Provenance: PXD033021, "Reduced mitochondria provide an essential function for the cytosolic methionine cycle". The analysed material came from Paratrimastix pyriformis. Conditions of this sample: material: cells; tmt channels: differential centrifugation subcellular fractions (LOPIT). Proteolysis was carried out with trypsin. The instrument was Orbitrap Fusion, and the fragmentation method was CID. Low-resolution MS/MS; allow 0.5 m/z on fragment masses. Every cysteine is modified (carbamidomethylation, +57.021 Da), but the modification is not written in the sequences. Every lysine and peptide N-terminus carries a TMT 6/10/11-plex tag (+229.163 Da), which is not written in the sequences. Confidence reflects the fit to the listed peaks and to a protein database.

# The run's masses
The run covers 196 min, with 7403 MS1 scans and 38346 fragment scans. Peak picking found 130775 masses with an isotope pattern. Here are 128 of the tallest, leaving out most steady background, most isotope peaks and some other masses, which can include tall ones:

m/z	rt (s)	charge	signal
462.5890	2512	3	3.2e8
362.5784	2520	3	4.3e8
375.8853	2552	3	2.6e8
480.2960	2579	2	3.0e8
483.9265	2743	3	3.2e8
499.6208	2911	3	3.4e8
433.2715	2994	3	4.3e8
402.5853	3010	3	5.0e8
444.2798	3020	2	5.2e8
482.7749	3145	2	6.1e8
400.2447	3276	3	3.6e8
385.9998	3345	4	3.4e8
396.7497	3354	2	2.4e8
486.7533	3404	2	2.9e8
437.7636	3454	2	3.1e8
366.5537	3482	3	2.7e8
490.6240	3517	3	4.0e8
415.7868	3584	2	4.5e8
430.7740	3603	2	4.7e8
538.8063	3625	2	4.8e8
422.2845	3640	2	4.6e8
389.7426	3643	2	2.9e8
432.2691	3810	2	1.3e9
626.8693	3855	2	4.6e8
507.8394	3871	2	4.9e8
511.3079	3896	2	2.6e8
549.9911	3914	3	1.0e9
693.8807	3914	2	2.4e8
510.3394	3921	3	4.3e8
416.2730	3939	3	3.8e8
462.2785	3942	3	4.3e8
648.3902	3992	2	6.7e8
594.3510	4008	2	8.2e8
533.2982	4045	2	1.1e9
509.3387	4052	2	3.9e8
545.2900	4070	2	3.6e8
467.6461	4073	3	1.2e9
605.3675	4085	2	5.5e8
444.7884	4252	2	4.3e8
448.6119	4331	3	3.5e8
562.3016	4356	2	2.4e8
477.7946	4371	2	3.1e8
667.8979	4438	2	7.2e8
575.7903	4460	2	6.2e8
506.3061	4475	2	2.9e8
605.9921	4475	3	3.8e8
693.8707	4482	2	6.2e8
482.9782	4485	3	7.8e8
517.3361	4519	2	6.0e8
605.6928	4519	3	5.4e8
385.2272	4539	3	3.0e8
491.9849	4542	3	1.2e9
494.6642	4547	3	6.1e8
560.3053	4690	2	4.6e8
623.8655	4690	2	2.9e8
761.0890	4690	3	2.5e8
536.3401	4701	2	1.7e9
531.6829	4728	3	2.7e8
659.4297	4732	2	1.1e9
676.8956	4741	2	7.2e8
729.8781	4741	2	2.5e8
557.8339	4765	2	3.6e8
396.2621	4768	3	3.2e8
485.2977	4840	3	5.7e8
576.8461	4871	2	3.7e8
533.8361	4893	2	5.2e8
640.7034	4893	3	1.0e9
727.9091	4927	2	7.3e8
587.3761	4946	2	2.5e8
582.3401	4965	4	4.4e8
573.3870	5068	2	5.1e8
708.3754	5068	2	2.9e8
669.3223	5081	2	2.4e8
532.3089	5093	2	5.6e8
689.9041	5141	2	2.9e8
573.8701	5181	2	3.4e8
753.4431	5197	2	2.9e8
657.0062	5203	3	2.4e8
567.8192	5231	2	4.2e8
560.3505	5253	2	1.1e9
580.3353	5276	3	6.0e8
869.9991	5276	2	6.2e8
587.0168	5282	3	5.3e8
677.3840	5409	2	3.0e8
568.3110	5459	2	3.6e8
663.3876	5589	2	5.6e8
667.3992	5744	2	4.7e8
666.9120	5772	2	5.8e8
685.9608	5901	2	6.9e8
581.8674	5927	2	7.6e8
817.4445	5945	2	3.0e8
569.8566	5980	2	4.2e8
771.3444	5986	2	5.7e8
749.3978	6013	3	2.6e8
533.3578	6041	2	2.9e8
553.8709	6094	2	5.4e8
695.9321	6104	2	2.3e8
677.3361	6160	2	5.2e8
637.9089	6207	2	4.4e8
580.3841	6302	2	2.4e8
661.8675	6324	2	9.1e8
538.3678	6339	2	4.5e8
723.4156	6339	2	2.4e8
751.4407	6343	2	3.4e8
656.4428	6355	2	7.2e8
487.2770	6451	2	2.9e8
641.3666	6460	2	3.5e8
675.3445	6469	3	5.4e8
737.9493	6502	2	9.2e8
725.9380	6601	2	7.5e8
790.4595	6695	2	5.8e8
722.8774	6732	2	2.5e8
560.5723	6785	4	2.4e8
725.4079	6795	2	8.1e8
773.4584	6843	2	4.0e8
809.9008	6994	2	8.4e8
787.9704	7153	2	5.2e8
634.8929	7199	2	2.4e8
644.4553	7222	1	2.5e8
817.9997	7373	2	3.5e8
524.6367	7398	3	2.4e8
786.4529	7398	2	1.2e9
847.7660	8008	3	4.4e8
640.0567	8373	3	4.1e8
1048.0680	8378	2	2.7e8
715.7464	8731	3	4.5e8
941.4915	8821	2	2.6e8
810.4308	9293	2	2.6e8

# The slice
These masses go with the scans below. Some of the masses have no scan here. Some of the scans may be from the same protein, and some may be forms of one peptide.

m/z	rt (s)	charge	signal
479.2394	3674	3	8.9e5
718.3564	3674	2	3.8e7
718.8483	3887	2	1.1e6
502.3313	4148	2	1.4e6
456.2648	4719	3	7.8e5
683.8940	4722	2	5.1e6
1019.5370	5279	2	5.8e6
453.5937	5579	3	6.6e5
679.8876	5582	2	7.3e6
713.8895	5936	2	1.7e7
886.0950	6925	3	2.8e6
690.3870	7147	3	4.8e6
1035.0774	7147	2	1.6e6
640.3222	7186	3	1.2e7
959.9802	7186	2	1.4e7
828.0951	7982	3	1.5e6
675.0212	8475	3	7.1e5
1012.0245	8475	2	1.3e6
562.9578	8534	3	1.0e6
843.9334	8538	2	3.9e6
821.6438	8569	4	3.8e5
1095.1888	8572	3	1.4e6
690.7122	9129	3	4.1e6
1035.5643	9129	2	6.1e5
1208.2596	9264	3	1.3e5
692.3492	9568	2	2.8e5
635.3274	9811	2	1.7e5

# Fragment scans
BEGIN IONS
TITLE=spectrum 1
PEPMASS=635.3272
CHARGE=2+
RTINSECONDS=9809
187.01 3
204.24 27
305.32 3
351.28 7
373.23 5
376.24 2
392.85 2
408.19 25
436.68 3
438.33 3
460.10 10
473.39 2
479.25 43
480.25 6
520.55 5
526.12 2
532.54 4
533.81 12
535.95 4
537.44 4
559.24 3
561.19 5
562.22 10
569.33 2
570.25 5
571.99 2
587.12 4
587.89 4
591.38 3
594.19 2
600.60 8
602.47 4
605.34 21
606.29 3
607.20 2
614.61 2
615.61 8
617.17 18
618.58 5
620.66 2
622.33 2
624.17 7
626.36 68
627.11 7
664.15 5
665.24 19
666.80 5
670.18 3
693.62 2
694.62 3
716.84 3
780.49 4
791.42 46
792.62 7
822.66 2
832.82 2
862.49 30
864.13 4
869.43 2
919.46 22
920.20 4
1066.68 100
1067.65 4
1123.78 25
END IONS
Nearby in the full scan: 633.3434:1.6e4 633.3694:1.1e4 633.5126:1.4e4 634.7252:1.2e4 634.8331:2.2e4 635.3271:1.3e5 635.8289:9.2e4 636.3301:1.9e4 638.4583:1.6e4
Best hit: DFLWAGFGQ
Certainty: 99%
Protein: phosphoenolpyruvate carboxykinase (GTP) (PAPYR_1883, A0ABQ8UUK3)
Labelled peaks:
ion	m/z
b7	1066.68
parent-H2O++	626.36
b4	791.42
y5	479.25
b5	862.49
y2	204.24
b8	1123.78
y4	408.19
b6	919.46
b3	605.34
y6	665.24
b4 13C	792.62
y3	351.28
y5 13C	480.25
b7 13C	1067.65
b3 13C	606.29
y2-NH3	187.01

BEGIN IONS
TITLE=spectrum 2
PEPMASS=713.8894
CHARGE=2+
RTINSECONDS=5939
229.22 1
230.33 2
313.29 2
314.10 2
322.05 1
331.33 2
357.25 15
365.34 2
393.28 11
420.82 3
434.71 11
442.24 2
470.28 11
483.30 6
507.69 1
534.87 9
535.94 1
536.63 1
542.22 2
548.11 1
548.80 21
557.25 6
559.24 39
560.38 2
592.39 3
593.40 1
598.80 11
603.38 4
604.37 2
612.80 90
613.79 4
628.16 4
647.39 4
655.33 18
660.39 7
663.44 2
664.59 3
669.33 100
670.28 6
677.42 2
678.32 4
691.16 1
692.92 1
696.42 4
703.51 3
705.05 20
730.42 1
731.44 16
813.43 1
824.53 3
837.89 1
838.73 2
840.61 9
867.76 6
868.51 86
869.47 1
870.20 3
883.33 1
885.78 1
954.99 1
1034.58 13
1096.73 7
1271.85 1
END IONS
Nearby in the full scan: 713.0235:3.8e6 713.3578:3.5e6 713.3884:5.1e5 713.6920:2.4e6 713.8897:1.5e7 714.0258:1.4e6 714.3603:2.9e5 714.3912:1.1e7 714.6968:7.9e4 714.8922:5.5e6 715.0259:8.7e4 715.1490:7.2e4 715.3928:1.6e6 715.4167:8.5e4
Best hit: YPLGAHPMQLA
Certainty: 99%
Protein: phosphoenolpyruvate carboxykinase (GTP) (PAPYR_1883, A0ABQ8UUK3)
Labelled peaks:
ion	m/z
b10++	669.33
b9++	612.80
b6	868.51
y5	559.24
b8++	548.80
parent-H2O++	705.05
b5	731.44
y10	1034.58
b1	393.28
b6++	434.71
a6	840.61
b4	660.39
b8	1096.73
b7++	483.30
y6	696.42
y6-H2O	678.32
b3	603.38
y8	824.53
a5	703.51
y3-H2O	313.29
y5 13C	560.38
b3 13C	604.37
b6 13C	869.47

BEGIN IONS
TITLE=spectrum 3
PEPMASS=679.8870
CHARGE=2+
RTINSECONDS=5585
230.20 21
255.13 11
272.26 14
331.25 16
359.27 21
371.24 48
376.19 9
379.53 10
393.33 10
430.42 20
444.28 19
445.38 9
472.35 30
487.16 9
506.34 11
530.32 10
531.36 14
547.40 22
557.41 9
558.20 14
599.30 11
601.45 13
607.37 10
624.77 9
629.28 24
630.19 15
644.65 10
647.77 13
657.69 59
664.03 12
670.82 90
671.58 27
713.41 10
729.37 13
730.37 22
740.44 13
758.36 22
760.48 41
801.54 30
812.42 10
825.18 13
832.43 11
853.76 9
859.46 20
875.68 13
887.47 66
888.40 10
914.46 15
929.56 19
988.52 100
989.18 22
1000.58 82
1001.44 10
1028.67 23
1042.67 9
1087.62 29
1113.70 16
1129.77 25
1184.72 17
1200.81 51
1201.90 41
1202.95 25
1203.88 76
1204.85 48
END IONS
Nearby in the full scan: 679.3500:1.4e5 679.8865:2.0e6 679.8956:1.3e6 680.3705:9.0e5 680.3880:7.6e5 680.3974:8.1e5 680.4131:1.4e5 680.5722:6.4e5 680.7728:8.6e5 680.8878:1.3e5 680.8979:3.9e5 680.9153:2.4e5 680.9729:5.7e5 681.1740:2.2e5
Best hit: TNLAMVEVPR
Certainty: 99%
Protein: phosphoenolpyruvate carboxykinase (GTP) (PAPYR_1883, A0ABQ8UUK3)
Labelled peaks:
ion	m/z
b7	988.52
parent-H2O++	670.82
y3	371.24
b5	760.48
y7	801.54
b8	1087.62
b4	629.28
y9	1028.67
y6	730.37
b6	859.46
b9	1184.72
b1	331.25
y8	914.46
b3	558.20
y2	272.26
a4	601.45
y5	599.30
y2-NH3	255.13
a3	530.32
y6-NH3	713.41

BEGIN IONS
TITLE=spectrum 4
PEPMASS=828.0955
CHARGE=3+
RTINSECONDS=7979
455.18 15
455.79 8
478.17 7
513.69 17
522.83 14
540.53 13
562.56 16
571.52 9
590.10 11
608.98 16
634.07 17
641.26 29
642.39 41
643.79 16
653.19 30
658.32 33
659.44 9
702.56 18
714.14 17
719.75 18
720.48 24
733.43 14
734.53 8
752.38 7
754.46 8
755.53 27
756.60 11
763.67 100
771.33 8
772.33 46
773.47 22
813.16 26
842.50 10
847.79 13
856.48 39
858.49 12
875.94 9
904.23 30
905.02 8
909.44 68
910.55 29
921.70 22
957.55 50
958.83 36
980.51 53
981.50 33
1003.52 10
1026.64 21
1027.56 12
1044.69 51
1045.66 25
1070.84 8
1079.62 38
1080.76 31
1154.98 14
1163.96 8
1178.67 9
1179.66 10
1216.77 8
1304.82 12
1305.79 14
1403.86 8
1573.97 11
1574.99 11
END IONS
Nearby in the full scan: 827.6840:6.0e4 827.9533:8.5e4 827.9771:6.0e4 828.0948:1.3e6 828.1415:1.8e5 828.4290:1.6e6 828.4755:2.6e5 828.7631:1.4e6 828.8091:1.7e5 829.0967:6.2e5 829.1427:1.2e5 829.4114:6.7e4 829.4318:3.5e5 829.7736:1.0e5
Best hit: LGIEISDSPYVVAHMYTMAR
Certainty: 99%
Protein: phosphoenolpyruvate carboxykinase (GTP) (PAPYR_1883, A0ABQ8UUK3)
Labelled peaks:
ion	m/z
y13++	763.67
y7	909.44
y8	980.51
b8	1044.69
b7	957.55
y6	772.33
b4	642.39
y9	1079.62
y8 13C	981.50
y9 13C	1080.76
b10++	653.19
y5	641.26
y7 13C	910.55
b5	755.53
b8 13C	1045.66
b15++	921.70
y6 13C	773.47
b8-H2O	1026.64
y12++	719.75
b11++	702.56
y19+++	714.14
b19++	1154.98
y9++	540.53
b10	1304.82
b8-H2O 13C	1027.56
y10++	590.10
b5 13C	756.60
b13 13C	1574.99
b13	1573.97
b6	842.50
b16++	1003.52
y10	1178.67
y13-H2O++ or y6-H2O	754.46
y19++	1070.84
b11	1403.86
b12++	752.38
y4	478.17

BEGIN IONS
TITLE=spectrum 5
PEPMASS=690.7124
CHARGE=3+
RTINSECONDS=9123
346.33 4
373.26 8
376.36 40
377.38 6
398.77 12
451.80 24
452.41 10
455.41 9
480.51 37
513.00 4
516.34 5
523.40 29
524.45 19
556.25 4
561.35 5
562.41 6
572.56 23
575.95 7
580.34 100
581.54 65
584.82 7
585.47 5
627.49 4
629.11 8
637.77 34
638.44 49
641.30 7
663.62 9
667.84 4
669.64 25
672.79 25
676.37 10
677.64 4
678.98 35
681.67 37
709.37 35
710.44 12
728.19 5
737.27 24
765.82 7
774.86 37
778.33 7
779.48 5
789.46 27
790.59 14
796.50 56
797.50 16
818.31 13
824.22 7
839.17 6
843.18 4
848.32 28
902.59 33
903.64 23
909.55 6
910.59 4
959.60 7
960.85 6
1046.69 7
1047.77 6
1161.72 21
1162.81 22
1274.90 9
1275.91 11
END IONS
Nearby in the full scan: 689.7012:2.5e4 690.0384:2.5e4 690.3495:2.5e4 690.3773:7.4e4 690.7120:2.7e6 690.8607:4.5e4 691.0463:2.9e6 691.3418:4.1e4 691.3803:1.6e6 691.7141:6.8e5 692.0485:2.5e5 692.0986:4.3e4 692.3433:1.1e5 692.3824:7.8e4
Best hit: AFLDLLGSDLSEGM(+15.99)K
Certainty: 99%
Protein: phosphoenolpyruvate carboxykinase (GTP) (PAPYR_1883, A0ABQ8UUK3)
Labelled peaks:
ion	m/z
y3	580.34
y5	796.50
y1	376.36
b11++	681.67
b7++	480.51
b13++	774.86
y4	709.37
b10++	637.77
b6	902.59
y2	523.40
b14++	848.32
b5	789.46
b6++	451.80
b6 13C	903.64
b9-H2O++	572.56
b9	1161.72
y5 13C	797.50
b5 13C	790.59
y5++	398.77
y4 13C	710.44
b4	676.37
b10	1274.90
y6++	455.41
b10-H2O++	629.11
y9++	584.82
y10++	641.30
y9-H2O++	575.95
b8	1046.69
b7	959.60
b14-H2O++	839.17
y1 13C	377.38
y6	909.55
b8 13C	1047.77
y3-H2O	562.41
b3	561.35
y8++	556.25
y6 13C	910.59
y7++	513.00

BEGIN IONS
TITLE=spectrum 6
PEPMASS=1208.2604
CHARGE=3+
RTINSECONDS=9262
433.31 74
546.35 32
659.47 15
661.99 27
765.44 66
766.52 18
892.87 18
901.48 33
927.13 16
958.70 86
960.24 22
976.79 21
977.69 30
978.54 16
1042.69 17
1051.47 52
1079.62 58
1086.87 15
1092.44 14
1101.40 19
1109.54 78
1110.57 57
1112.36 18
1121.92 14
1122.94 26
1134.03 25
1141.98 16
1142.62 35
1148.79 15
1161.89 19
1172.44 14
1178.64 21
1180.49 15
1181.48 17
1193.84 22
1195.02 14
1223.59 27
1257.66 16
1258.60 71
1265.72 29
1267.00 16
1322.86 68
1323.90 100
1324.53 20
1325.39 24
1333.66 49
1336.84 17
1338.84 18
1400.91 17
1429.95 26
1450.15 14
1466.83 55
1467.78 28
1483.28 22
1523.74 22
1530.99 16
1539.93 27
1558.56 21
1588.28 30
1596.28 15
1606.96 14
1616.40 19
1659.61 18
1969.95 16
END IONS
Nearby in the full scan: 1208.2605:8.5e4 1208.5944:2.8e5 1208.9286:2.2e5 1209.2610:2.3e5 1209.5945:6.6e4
Best hit: FTTADPSCPEMGPYSVMSIGSGYGGNALLGK
Certainty: 90%
Protein: phosphoenolpyruvate carboxykinase (GTP) (PAPYR_1883, A0ABQ8UUK3)
Labelled peaks:
ion	m/z
y8	958.70
b8	1109.54
y2	433.31
y12	1322.86
b5	765.44
b8 13C	1110.57
b11	1466.83
y7	901.48
y3	546.35
y11	1265.72
b11 13C	1467.78
y12++	661.99
y26++	1429.95
b12	1523.74
y10	1178.64
b5 13C	766.52
b19-H2O++	1141.98
b15-H2O++	927.13
b16	1969.95
y23++	1257.66
y4	659.47
y9	1121.92

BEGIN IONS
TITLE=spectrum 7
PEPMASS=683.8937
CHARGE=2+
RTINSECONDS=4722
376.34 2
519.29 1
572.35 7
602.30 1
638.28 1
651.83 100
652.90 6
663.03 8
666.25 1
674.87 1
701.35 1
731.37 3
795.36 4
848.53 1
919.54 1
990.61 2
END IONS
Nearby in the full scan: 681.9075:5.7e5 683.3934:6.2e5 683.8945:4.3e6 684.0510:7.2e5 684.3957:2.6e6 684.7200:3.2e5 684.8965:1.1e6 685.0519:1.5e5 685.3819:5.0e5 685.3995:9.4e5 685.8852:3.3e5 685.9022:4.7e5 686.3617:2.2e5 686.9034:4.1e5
Best hit: M(+15.99)AAFEPVK
Certainty: 90%
Protein: phosphoenolpyruvate carboxykinase (GTP) (PAPYR_1883, A0ABQ8UUK3)
Labelled peaks:
ion	m/z
y3	572.35
b5	795.36
y1	376.34
b3	519.29

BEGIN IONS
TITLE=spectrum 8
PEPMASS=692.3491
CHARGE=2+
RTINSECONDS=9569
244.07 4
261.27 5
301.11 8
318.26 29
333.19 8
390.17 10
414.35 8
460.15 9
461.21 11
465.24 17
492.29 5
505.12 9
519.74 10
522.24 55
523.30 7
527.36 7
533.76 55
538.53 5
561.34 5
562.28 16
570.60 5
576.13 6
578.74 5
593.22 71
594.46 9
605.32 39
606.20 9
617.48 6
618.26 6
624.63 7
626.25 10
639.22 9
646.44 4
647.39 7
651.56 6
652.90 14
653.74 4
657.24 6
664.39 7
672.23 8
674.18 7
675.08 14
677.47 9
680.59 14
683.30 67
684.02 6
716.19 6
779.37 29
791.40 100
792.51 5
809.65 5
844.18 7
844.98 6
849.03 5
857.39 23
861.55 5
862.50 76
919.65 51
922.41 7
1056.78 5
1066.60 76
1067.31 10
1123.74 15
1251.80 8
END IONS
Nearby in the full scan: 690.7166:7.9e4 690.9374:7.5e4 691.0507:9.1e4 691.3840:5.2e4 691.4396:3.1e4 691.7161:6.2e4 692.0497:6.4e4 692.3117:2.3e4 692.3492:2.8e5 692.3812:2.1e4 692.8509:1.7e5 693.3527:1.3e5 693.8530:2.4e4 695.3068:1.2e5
Against scan 1, the neutral mass is about 114.04 Da heavier. Shared peaks include that scan's b3, b4, b5, b6, b7 and b8. Moved by the same mass: that scan's y2 to 318.26 (y3 here), y3 to 465.24 (y4 here), y4 to 522.24 (y5 here), y5 to 593.22 (y6 here), y6 to 779.37 (y7 here).
Best hit: DFLWAGFGQN
Certainty: 99%
Protein: phosphoenolpyruvate carboxykinase (GTP) (PAPYR_1883, A0ABQ8UUK3)
Labelled peaks:
ion	m/z
b4	791.40
b7	1066.60
b5	862.50
y6	593.22
parent-H2O++	683.30
y5	522.24
b6	919.65
b3	605.32
y3	318.26
y7	779.37
y4	465.24
b8	1123.74
y5-NH3	505.12
b3 13C	606.20
y3-NH3	301.11
b9	1251.80
y5 13C	523.30
y2	261.27
b2	492.29
b4 13C	792.51
y2-NH3	244.07

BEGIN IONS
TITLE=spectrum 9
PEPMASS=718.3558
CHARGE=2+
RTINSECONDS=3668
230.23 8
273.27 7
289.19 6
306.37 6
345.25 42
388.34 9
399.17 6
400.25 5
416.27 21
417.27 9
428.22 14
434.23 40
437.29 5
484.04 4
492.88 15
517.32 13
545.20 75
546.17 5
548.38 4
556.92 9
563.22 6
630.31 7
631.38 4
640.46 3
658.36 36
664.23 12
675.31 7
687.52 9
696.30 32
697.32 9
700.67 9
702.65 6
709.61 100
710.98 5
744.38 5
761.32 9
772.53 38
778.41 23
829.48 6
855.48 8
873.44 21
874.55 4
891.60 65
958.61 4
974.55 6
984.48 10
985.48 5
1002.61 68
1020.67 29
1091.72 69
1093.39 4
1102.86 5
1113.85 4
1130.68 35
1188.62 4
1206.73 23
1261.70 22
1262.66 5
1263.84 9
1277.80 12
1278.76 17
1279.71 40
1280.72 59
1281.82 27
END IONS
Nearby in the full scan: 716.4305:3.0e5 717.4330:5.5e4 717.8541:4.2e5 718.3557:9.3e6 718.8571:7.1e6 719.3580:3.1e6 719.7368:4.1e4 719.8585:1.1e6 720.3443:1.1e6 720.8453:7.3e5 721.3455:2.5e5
Best hit: DAELNTEQMR
Certainty: 99%
Protein: phosphoenolpyruvate carboxykinase (GTP) (PAPYR_1883, A0ABQ8UUK3)
Labelled peaks:
ion	m/z
parent-H2O++	709.61
b3	545.20
y9	1091.72
b7	1002.61
y7	891.60
b1	345.25
y3	434.23
b5	772.53
b4	658.36
b8	1130.68
y8	1020.67
y6	778.41
b9	1261.70
b2	416.27
b6	873.44
a3	517.32
y5	664.23
b7-H2O	984.48
a2	388.34
y6-NH3	761.32
b6-H2O	855.48
a4	630.31
a7	974.55
y2	306.37
y2-NH3	289.19
y4	563.22
b9 13C	1262.66
b3 13C	546.17
b4-H2O	640.46

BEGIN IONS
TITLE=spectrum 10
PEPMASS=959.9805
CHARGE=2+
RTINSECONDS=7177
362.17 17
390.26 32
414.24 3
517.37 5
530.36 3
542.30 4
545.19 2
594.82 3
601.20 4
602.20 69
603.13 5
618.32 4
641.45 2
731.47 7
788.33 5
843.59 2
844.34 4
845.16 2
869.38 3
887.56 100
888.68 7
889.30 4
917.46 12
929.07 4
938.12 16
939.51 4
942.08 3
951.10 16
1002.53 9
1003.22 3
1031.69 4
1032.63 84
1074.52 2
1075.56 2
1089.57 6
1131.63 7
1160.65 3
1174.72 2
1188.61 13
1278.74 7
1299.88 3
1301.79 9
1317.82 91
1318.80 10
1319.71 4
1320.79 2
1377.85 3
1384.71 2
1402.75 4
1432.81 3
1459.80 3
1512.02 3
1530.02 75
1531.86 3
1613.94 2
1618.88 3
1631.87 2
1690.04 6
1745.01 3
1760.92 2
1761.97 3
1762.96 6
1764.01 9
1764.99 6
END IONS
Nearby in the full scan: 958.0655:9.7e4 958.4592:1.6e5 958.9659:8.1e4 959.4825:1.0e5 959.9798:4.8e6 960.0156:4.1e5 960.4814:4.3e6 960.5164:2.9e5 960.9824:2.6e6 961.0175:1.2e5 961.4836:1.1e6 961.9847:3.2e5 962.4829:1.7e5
Best hit: CPDWEDGVLTGATLR
Certainty: 99%
Protein: phosphoenolpyruvate carboxykinase (GTP) (PAPYR_1883, A0ABQ8UUK3)
Labelled peaks:
ion	m/z
y9	887.56
y12	1317.82
b6	1032.63
y14	1530.02
b3	602.20
b1	390.26
a1	362.17
parent-H2O++	951.10
b8	1188.61
b5	917.46
y12 13C	1318.80
y10	1002.53
b9	1301.79
y9 13C	888.68
y11	1131.63
y7	731.47
b7	1089.57
y5	517.37
b3 13C	603.13
b4	788.33
y6	618.32
b10	1402.75
b11	1459.80
b14	1745.01
a8	1160.65
y13	1432.81
b10-H2O	1384.71
b13-H2O	1613.94
b13	1631.87

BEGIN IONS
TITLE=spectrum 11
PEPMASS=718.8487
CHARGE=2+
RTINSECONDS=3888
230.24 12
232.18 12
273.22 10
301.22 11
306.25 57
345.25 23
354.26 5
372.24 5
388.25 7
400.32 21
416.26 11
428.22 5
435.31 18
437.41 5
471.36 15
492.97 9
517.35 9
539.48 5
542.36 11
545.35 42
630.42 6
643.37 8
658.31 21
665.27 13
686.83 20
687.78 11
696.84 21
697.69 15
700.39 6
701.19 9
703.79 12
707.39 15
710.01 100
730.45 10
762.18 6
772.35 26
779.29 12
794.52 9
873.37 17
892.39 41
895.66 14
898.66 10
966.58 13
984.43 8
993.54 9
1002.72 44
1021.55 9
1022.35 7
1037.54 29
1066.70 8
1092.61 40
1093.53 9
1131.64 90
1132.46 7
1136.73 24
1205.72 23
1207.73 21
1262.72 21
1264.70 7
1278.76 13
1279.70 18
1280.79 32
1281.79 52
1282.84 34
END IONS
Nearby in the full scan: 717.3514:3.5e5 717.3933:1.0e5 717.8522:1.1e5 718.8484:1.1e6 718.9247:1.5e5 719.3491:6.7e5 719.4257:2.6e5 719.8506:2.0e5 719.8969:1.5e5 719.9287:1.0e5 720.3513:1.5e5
Relative to scan 9, this peptide measures about 0.99 Da heavier. The peaks in common include scan 9's b1, b2, b3, b4, b5, b6, b7 and y2.
Best hit: DAELNTEQ(+0.98)MR
Certainty: 99%
Protein: phosphoenolpyruvate carboxykinase (GTP) (PAPYR_1883, A0ABQ8UUK3)
Labelled peaks:
ion	m/z
parent-H2O++	710.01
b8	1131.64
y2	306.25
b7	1002.72
b3	545.35
y7	892.39
y9	1092.61
b5	772.35
b1	345.25
b4	658.31
b9	1262.72
y3	435.31
b6	873.37
y5	665.27
y6	779.29
b2	416.26
a3	517.35
y9 13C	1093.53
y8	1021.55
b7-H2O	984.43
b8 13C	1132.46
a2	388.25
y8 13C	1022.35
a4	630.42
y6-NH3	762.18

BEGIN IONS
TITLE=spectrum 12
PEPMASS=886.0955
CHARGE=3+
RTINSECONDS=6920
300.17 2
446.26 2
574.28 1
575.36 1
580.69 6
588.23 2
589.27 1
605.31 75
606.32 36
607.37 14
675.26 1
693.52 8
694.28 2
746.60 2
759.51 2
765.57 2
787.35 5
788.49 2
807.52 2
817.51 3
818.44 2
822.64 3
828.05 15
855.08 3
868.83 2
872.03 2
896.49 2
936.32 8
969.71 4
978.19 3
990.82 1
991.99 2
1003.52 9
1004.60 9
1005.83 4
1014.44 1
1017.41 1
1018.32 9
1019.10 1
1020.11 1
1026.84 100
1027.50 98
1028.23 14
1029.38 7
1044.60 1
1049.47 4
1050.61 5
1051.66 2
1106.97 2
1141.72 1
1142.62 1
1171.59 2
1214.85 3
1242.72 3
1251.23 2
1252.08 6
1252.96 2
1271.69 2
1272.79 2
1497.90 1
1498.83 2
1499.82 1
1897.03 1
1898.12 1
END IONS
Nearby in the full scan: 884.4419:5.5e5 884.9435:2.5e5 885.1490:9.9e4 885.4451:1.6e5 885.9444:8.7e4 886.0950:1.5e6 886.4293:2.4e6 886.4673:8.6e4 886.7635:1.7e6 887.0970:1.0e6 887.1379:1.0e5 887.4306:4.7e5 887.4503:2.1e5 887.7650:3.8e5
Best hit: SEQTAAADRPEGSLFFDPMAMR
Certainty: 99%
Protein: phosphoenolpyruvate carboxykinase (GTP) (PAPYR_1883, A0ABQ8UUK3)
Labelled peaks:
ion	m/z
b17++	1026.84
y5	605.31
y5 13C	606.32
b8	1003.52
b11++	693.52
b6	817.51
y5-NH3	588.23
b5	746.60
y11	1271.69
b6 13C	818.44

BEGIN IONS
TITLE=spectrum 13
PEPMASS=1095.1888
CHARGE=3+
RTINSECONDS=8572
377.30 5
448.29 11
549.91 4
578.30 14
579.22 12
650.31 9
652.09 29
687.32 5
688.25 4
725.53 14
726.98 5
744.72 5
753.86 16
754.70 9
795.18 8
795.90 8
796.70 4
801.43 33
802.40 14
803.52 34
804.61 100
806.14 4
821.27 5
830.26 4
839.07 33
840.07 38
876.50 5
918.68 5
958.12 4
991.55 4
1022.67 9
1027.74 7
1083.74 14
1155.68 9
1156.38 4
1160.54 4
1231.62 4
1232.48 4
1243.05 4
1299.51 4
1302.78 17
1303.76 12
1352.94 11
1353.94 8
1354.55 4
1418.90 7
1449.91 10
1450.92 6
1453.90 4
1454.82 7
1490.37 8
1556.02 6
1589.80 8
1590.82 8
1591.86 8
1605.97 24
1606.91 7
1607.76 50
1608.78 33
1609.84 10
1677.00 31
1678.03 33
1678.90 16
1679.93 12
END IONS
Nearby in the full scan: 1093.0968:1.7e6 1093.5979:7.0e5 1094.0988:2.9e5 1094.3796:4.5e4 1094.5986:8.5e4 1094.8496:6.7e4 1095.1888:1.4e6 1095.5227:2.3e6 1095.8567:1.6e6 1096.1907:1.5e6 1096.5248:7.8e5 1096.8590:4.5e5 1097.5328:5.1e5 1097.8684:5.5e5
Best hit: LCALNPEAGFFGVAPGTSNESNGNAMAAMR
Certainty: 99%
Protein: phosphoenolpyruvate carboxykinase (GTP) (PAPYR_1883, A0ABQ8UUK3)
Labelled peaks:
ion	m/z
y16++	804.61
y16	1607.76
y17++	840.07
y8-H2O or b13++	803.52
y16 13C	1608.78
b5	801.43
b14++	839.07
b14 13C	1678.03
b14	1677.00
b10++	652.09
b13	1605.97
b10	1302.78
b11++	725.53
b5 13C	802.40
b10 13C	1303.76
y4	448.29
y13 or b25++	1352.94
b11	1449.91
y10	1022.67
y6	650.31
b9	1155.68
y16-NH3	1590.82
y16-H2O	1589.80
y16-NH3 13C	1591.86
b26++	1418.90
b7	1027.74
b13 13C	1606.91
b11 13C	1450.92
b4	687.32
y3	377.30
b22++	1232.48
y20++	991.55
y14	1453.90
y26++	1299.51

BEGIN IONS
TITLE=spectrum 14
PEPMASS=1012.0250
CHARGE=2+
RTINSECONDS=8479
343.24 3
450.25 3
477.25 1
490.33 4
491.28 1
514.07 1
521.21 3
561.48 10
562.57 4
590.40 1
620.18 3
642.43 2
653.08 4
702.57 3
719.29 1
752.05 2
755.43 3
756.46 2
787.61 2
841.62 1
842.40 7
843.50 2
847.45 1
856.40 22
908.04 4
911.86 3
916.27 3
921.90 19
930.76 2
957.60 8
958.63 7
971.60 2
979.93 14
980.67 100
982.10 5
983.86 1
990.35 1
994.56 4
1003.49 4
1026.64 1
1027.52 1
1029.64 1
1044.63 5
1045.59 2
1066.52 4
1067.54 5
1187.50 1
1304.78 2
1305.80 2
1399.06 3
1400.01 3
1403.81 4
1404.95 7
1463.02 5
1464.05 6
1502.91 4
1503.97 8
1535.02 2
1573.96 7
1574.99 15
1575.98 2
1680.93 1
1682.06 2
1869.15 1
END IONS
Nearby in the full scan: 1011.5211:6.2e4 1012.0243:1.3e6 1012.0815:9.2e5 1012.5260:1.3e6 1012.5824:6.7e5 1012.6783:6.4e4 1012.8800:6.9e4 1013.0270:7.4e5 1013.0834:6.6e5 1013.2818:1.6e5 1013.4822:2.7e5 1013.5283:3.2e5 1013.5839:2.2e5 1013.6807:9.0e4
Against scan 4, the neutral mass is about 459.23 Da lighter. Recurring here: scan 4's b4, b5, b7, b8, b10, b11, b13 and b15++. Shifted by that mass, divided by the ion's charge: scan 4's y7 to 450.25 (y3 here), y8 to 521.21 (y4 here), y9 to 620.18 (y5 here), y12++ to 490.33 (y8++ here).
Best hit: LGIEISDSPYVVAHMY
Certainty: 99%
Protein: phosphoenolpyruvate carboxykinase (GTP) (PAPYR_1883, A0ABQ8UUK3)
Labelled peaks:
ion	m/z
b14++	856.40
b15++	921.90
b7	957.60
b13	1573.96
b8	1044.63
y8++	490.33
b11	1403.81
y9	1066.52
b12	1502.91
y3	450.25
y5	620.18
b5	755.43
b1	343.24
y4	521.21
b10	1304.78
b4	642.43
b10 13C	1305.80
b8 13C	1045.59
b8-H2O	1026.64

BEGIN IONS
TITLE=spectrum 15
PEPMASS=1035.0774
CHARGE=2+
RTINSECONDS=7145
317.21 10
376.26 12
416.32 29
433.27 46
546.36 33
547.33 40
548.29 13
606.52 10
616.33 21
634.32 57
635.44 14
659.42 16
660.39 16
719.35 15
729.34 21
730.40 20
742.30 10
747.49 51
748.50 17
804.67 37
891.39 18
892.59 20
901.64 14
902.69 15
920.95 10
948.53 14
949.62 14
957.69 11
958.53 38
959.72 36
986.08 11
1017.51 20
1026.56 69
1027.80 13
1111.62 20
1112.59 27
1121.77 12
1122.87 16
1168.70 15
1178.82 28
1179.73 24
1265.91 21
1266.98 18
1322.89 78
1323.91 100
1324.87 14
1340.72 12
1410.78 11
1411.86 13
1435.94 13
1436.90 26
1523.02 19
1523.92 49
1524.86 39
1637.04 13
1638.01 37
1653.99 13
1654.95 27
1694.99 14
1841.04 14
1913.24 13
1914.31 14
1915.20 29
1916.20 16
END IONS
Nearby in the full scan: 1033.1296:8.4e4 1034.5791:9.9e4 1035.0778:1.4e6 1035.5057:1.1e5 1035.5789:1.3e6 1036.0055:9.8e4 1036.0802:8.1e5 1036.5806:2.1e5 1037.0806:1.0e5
Compared with scan 6, this peptide measures about 1553.62 Da lighter. The peaks in common include that scan's y3, y4, y7, y8, y9, y10, y11 and y12. Moved by the same mass: scan 6's b16 to 416.32 (b2 here).
Best hit: SVMSIGSGYGGNALLGK
Certainty: 99%
Protein: phosphoenolpyruvate carboxykinase (GTP) (PAPYR_1883, A0ABQ8UUK3)
Labelled peaks:
ion	m/z
y12	1322.89
parent-H2O++	1026.56
b4	634.32
b5	747.49
b14	1523.92
y2	433.27
b3	547.33
b14 13C	1524.86
y8	958.53
b6	804.67
y3	546.36
b2	416.32
y10	1178.82
y10 13C	1179.73
b4-H2O	616.33
b5-H2O	729.34
y11	1265.91
b9	1111.62
y14	1523.02
y11 13C	1266.98
b7	891.39
b5 13C	748.50
y4	659.42
a5	719.35
b10	1168.70
b4 13C	635.44
b8	948.53
y7	901.64
y13	1435.94
y15	1653.99
b3 13C	548.29
b15	1637.04
y9	1121.77
y1	376.26
b13	1410.78
b1	317.21
a4	606.52

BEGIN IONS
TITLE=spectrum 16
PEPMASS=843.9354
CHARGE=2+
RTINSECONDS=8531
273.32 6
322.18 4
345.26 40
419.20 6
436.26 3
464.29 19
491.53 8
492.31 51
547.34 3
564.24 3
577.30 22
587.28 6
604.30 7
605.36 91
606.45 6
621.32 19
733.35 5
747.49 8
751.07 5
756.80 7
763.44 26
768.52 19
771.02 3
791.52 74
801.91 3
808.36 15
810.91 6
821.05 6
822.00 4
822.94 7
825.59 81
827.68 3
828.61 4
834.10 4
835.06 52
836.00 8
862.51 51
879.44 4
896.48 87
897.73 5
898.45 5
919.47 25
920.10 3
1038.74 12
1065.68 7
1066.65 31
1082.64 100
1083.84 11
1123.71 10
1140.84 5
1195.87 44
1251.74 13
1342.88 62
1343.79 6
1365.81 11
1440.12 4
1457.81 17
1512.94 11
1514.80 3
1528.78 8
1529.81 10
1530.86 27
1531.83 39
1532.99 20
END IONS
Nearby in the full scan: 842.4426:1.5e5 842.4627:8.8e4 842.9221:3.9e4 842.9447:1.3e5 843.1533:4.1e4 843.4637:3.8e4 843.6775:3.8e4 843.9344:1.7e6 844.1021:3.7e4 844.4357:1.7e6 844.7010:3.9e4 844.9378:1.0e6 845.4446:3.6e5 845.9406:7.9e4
Relative to scan 8, the neutral mass is about 303.17 Da heavier. Shared peaks include that scan's b2, b3, b4, b5, b6, b7, b8 and b9. Shifted by that mass: scan 8's y2 to 564.24 (y4 here), y3 to 621.32 (y5 here), y4 to 768.52 (y6 here), y5 to 825.59 (y7 here), y6 to 896.48 (y8 here).
Best hit: DFLWAGFGQNFR
Certainty: 99%
Protein: phosphoenolpyruvate carboxykinase (GTP) (PAPYR_1883, A0ABQ8UUK3)
Labelled peaks:
ion	m/z
y9	1082.64
b3	605.36
y8	896.48
y7	825.59
b4	791.52
y11	1342.88
parent-H2O++	835.06
b5	862.51
b2	492.31
y10	1195.87
b1	345.26
b7	1066.65
a4	763.44
b6	919.47
a3	577.30
y5	621.32
a2	464.29
y6	768.52
b9	1251.74
a7	1038.74
y9 13C	1083.84
b11	1512.94
b10	1365.81
b8	1123.71
y9-NH3	1065.68
y5-NH3	604.30
b3-H2O	587.28
y3-NH3	419.20
y11 13C	1343.79
b3 13C	606.45
y8-NH3	879.44
y2	322.18
y3	436.26
y4-NH3	547.34
y4	564.24

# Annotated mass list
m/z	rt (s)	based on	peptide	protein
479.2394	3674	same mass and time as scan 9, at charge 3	DAELNTEQMR	phosphoenolpyruvate carboxykinase (GTP) (A0ABQ8UUK3)
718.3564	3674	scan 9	DAELNTEQMR	phosphoenolpyruvate carboxykinase (GTP) (A0ABQ8UUK3)
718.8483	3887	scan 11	DAELNTEQ(+0.98)MR	phosphoenolpyruvate carboxykinase (GTP) (A0ABQ8UUK3)
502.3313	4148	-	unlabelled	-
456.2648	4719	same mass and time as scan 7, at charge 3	M(+15.99)AAFEPVK	phosphoenolpyruvate carboxykinase (GTP) (A0ABQ8UUK3)
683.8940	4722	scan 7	M(+15.99)AAFEPVK	phosphoenolpyruvate carboxykinase (GTP) (A0ABQ8UUK3)
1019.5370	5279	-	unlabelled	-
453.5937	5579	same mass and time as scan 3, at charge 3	TNLAMVEVPR	phosphoenolpyruvate carboxykinase (GTP) (A0ABQ8UUK3)
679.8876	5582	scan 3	TNLAMVEVPR	phosphoenolpyruvate carboxykinase (GTP) (A0ABQ8UUK3)
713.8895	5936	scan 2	YPLGAHPMQLA	phosphoenolpyruvate carboxykinase (GTP) (A0ABQ8UUK3)
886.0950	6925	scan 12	SEQTAAADRPEGSLFFDPMAMR	phosphoenolpyruvate carboxykinase (GTP) (A0ABQ8UUK3)
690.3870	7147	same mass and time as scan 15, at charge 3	SVMSIGSGYGGNALLGK	phosphoenolpyruvate carboxykinase (GTP) (A0ABQ8UUK3)
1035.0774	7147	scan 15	SVMSIGSGYGGNALLGK	phosphoenolpyruvate carboxykinase (GTP) (A0ABQ8UUK3)
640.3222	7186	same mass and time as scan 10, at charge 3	CPDWEDGVLTGATLR	phosphoenolpyruvate carboxykinase (GTP) (A0ABQ8UUK3)
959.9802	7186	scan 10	CPDWEDGVLTGATLR	phosphoenolpyruvate carboxykinase (GTP) (A0ABQ8UUK3)
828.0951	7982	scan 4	LGIEISDSPYVVAHMYTMAR	phosphoenolpyruvate carboxykinase (GTP) (A0ABQ8UUK3)
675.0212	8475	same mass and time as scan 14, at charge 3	LGIEISDSPYVVAHMY	phosphoenolpyruvate carboxykinase (GTP) (A0ABQ8UUK3)
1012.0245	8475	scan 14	LGIEISDSPYVVAHMY	phosphoenolpyruvate carboxykinase (GTP) (A0ABQ8UUK3)
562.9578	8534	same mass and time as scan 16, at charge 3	DFLWAGFGQNFR	phosphoenolpyruvate carboxykinase (GTP) (A0ABQ8UUK3)
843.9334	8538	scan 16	DFLWAGFGQNFR	phosphoenolpyruvate carboxykinase (GTP) (A0ABQ8UUK3)
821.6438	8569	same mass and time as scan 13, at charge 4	LCALNPEAGFFGVAPGTSNESNGNAMAAMR	phosphoenolpyruvate carboxykinase (GTP) (A0ABQ8UUK3)
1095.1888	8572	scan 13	LCALNPEAGFFGVAPGTSNESNGNAMAAMR	phosphoenolpyruvate carboxykinase (GTP) (A0ABQ8UUK3)
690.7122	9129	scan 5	AFLDLLGSDLSEGM(+15.99)K	phosphoenolpyruvate carboxykinase (GTP) (A0ABQ8UUK3)
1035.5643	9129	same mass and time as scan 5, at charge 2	AFLDLLGSDLSEGM(+15.99)K	phosphoenolpyruvate carboxykinase (GTP) (A0ABQ8UUK3)
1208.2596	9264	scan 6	FTTADPSCPEMGPYSVMSIGSGYGGNALLGK	phosphoenolpyruvate carboxykinase (GTP) (A0ABQ8UUK3)
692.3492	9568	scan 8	DFLWAGFGQN	phosphoenolpyruvate carboxykinase (GTP) (A0ABQ8UUK3)
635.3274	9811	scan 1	DFLWAGFGQ	phosphoenolpyruvate carboxykinase (GTP) (A0ABQ8UUK3)

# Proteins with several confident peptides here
- Scans 1, 2, 3, 4, 5, 6, 7, 8, 9, 10, 11, 12, 13, 14, 15 and 16: 15 peptides of phosphoenolpyruvate carboxykinase (GTP) (PAPYR_1883, A0ABQ8UUK3). These scans cover residues 154-163, 196-215, 265-295, 306-313, 349-358, 384-413, 516-552, 594-605, 684-698 and 722-732 of its 732 residues.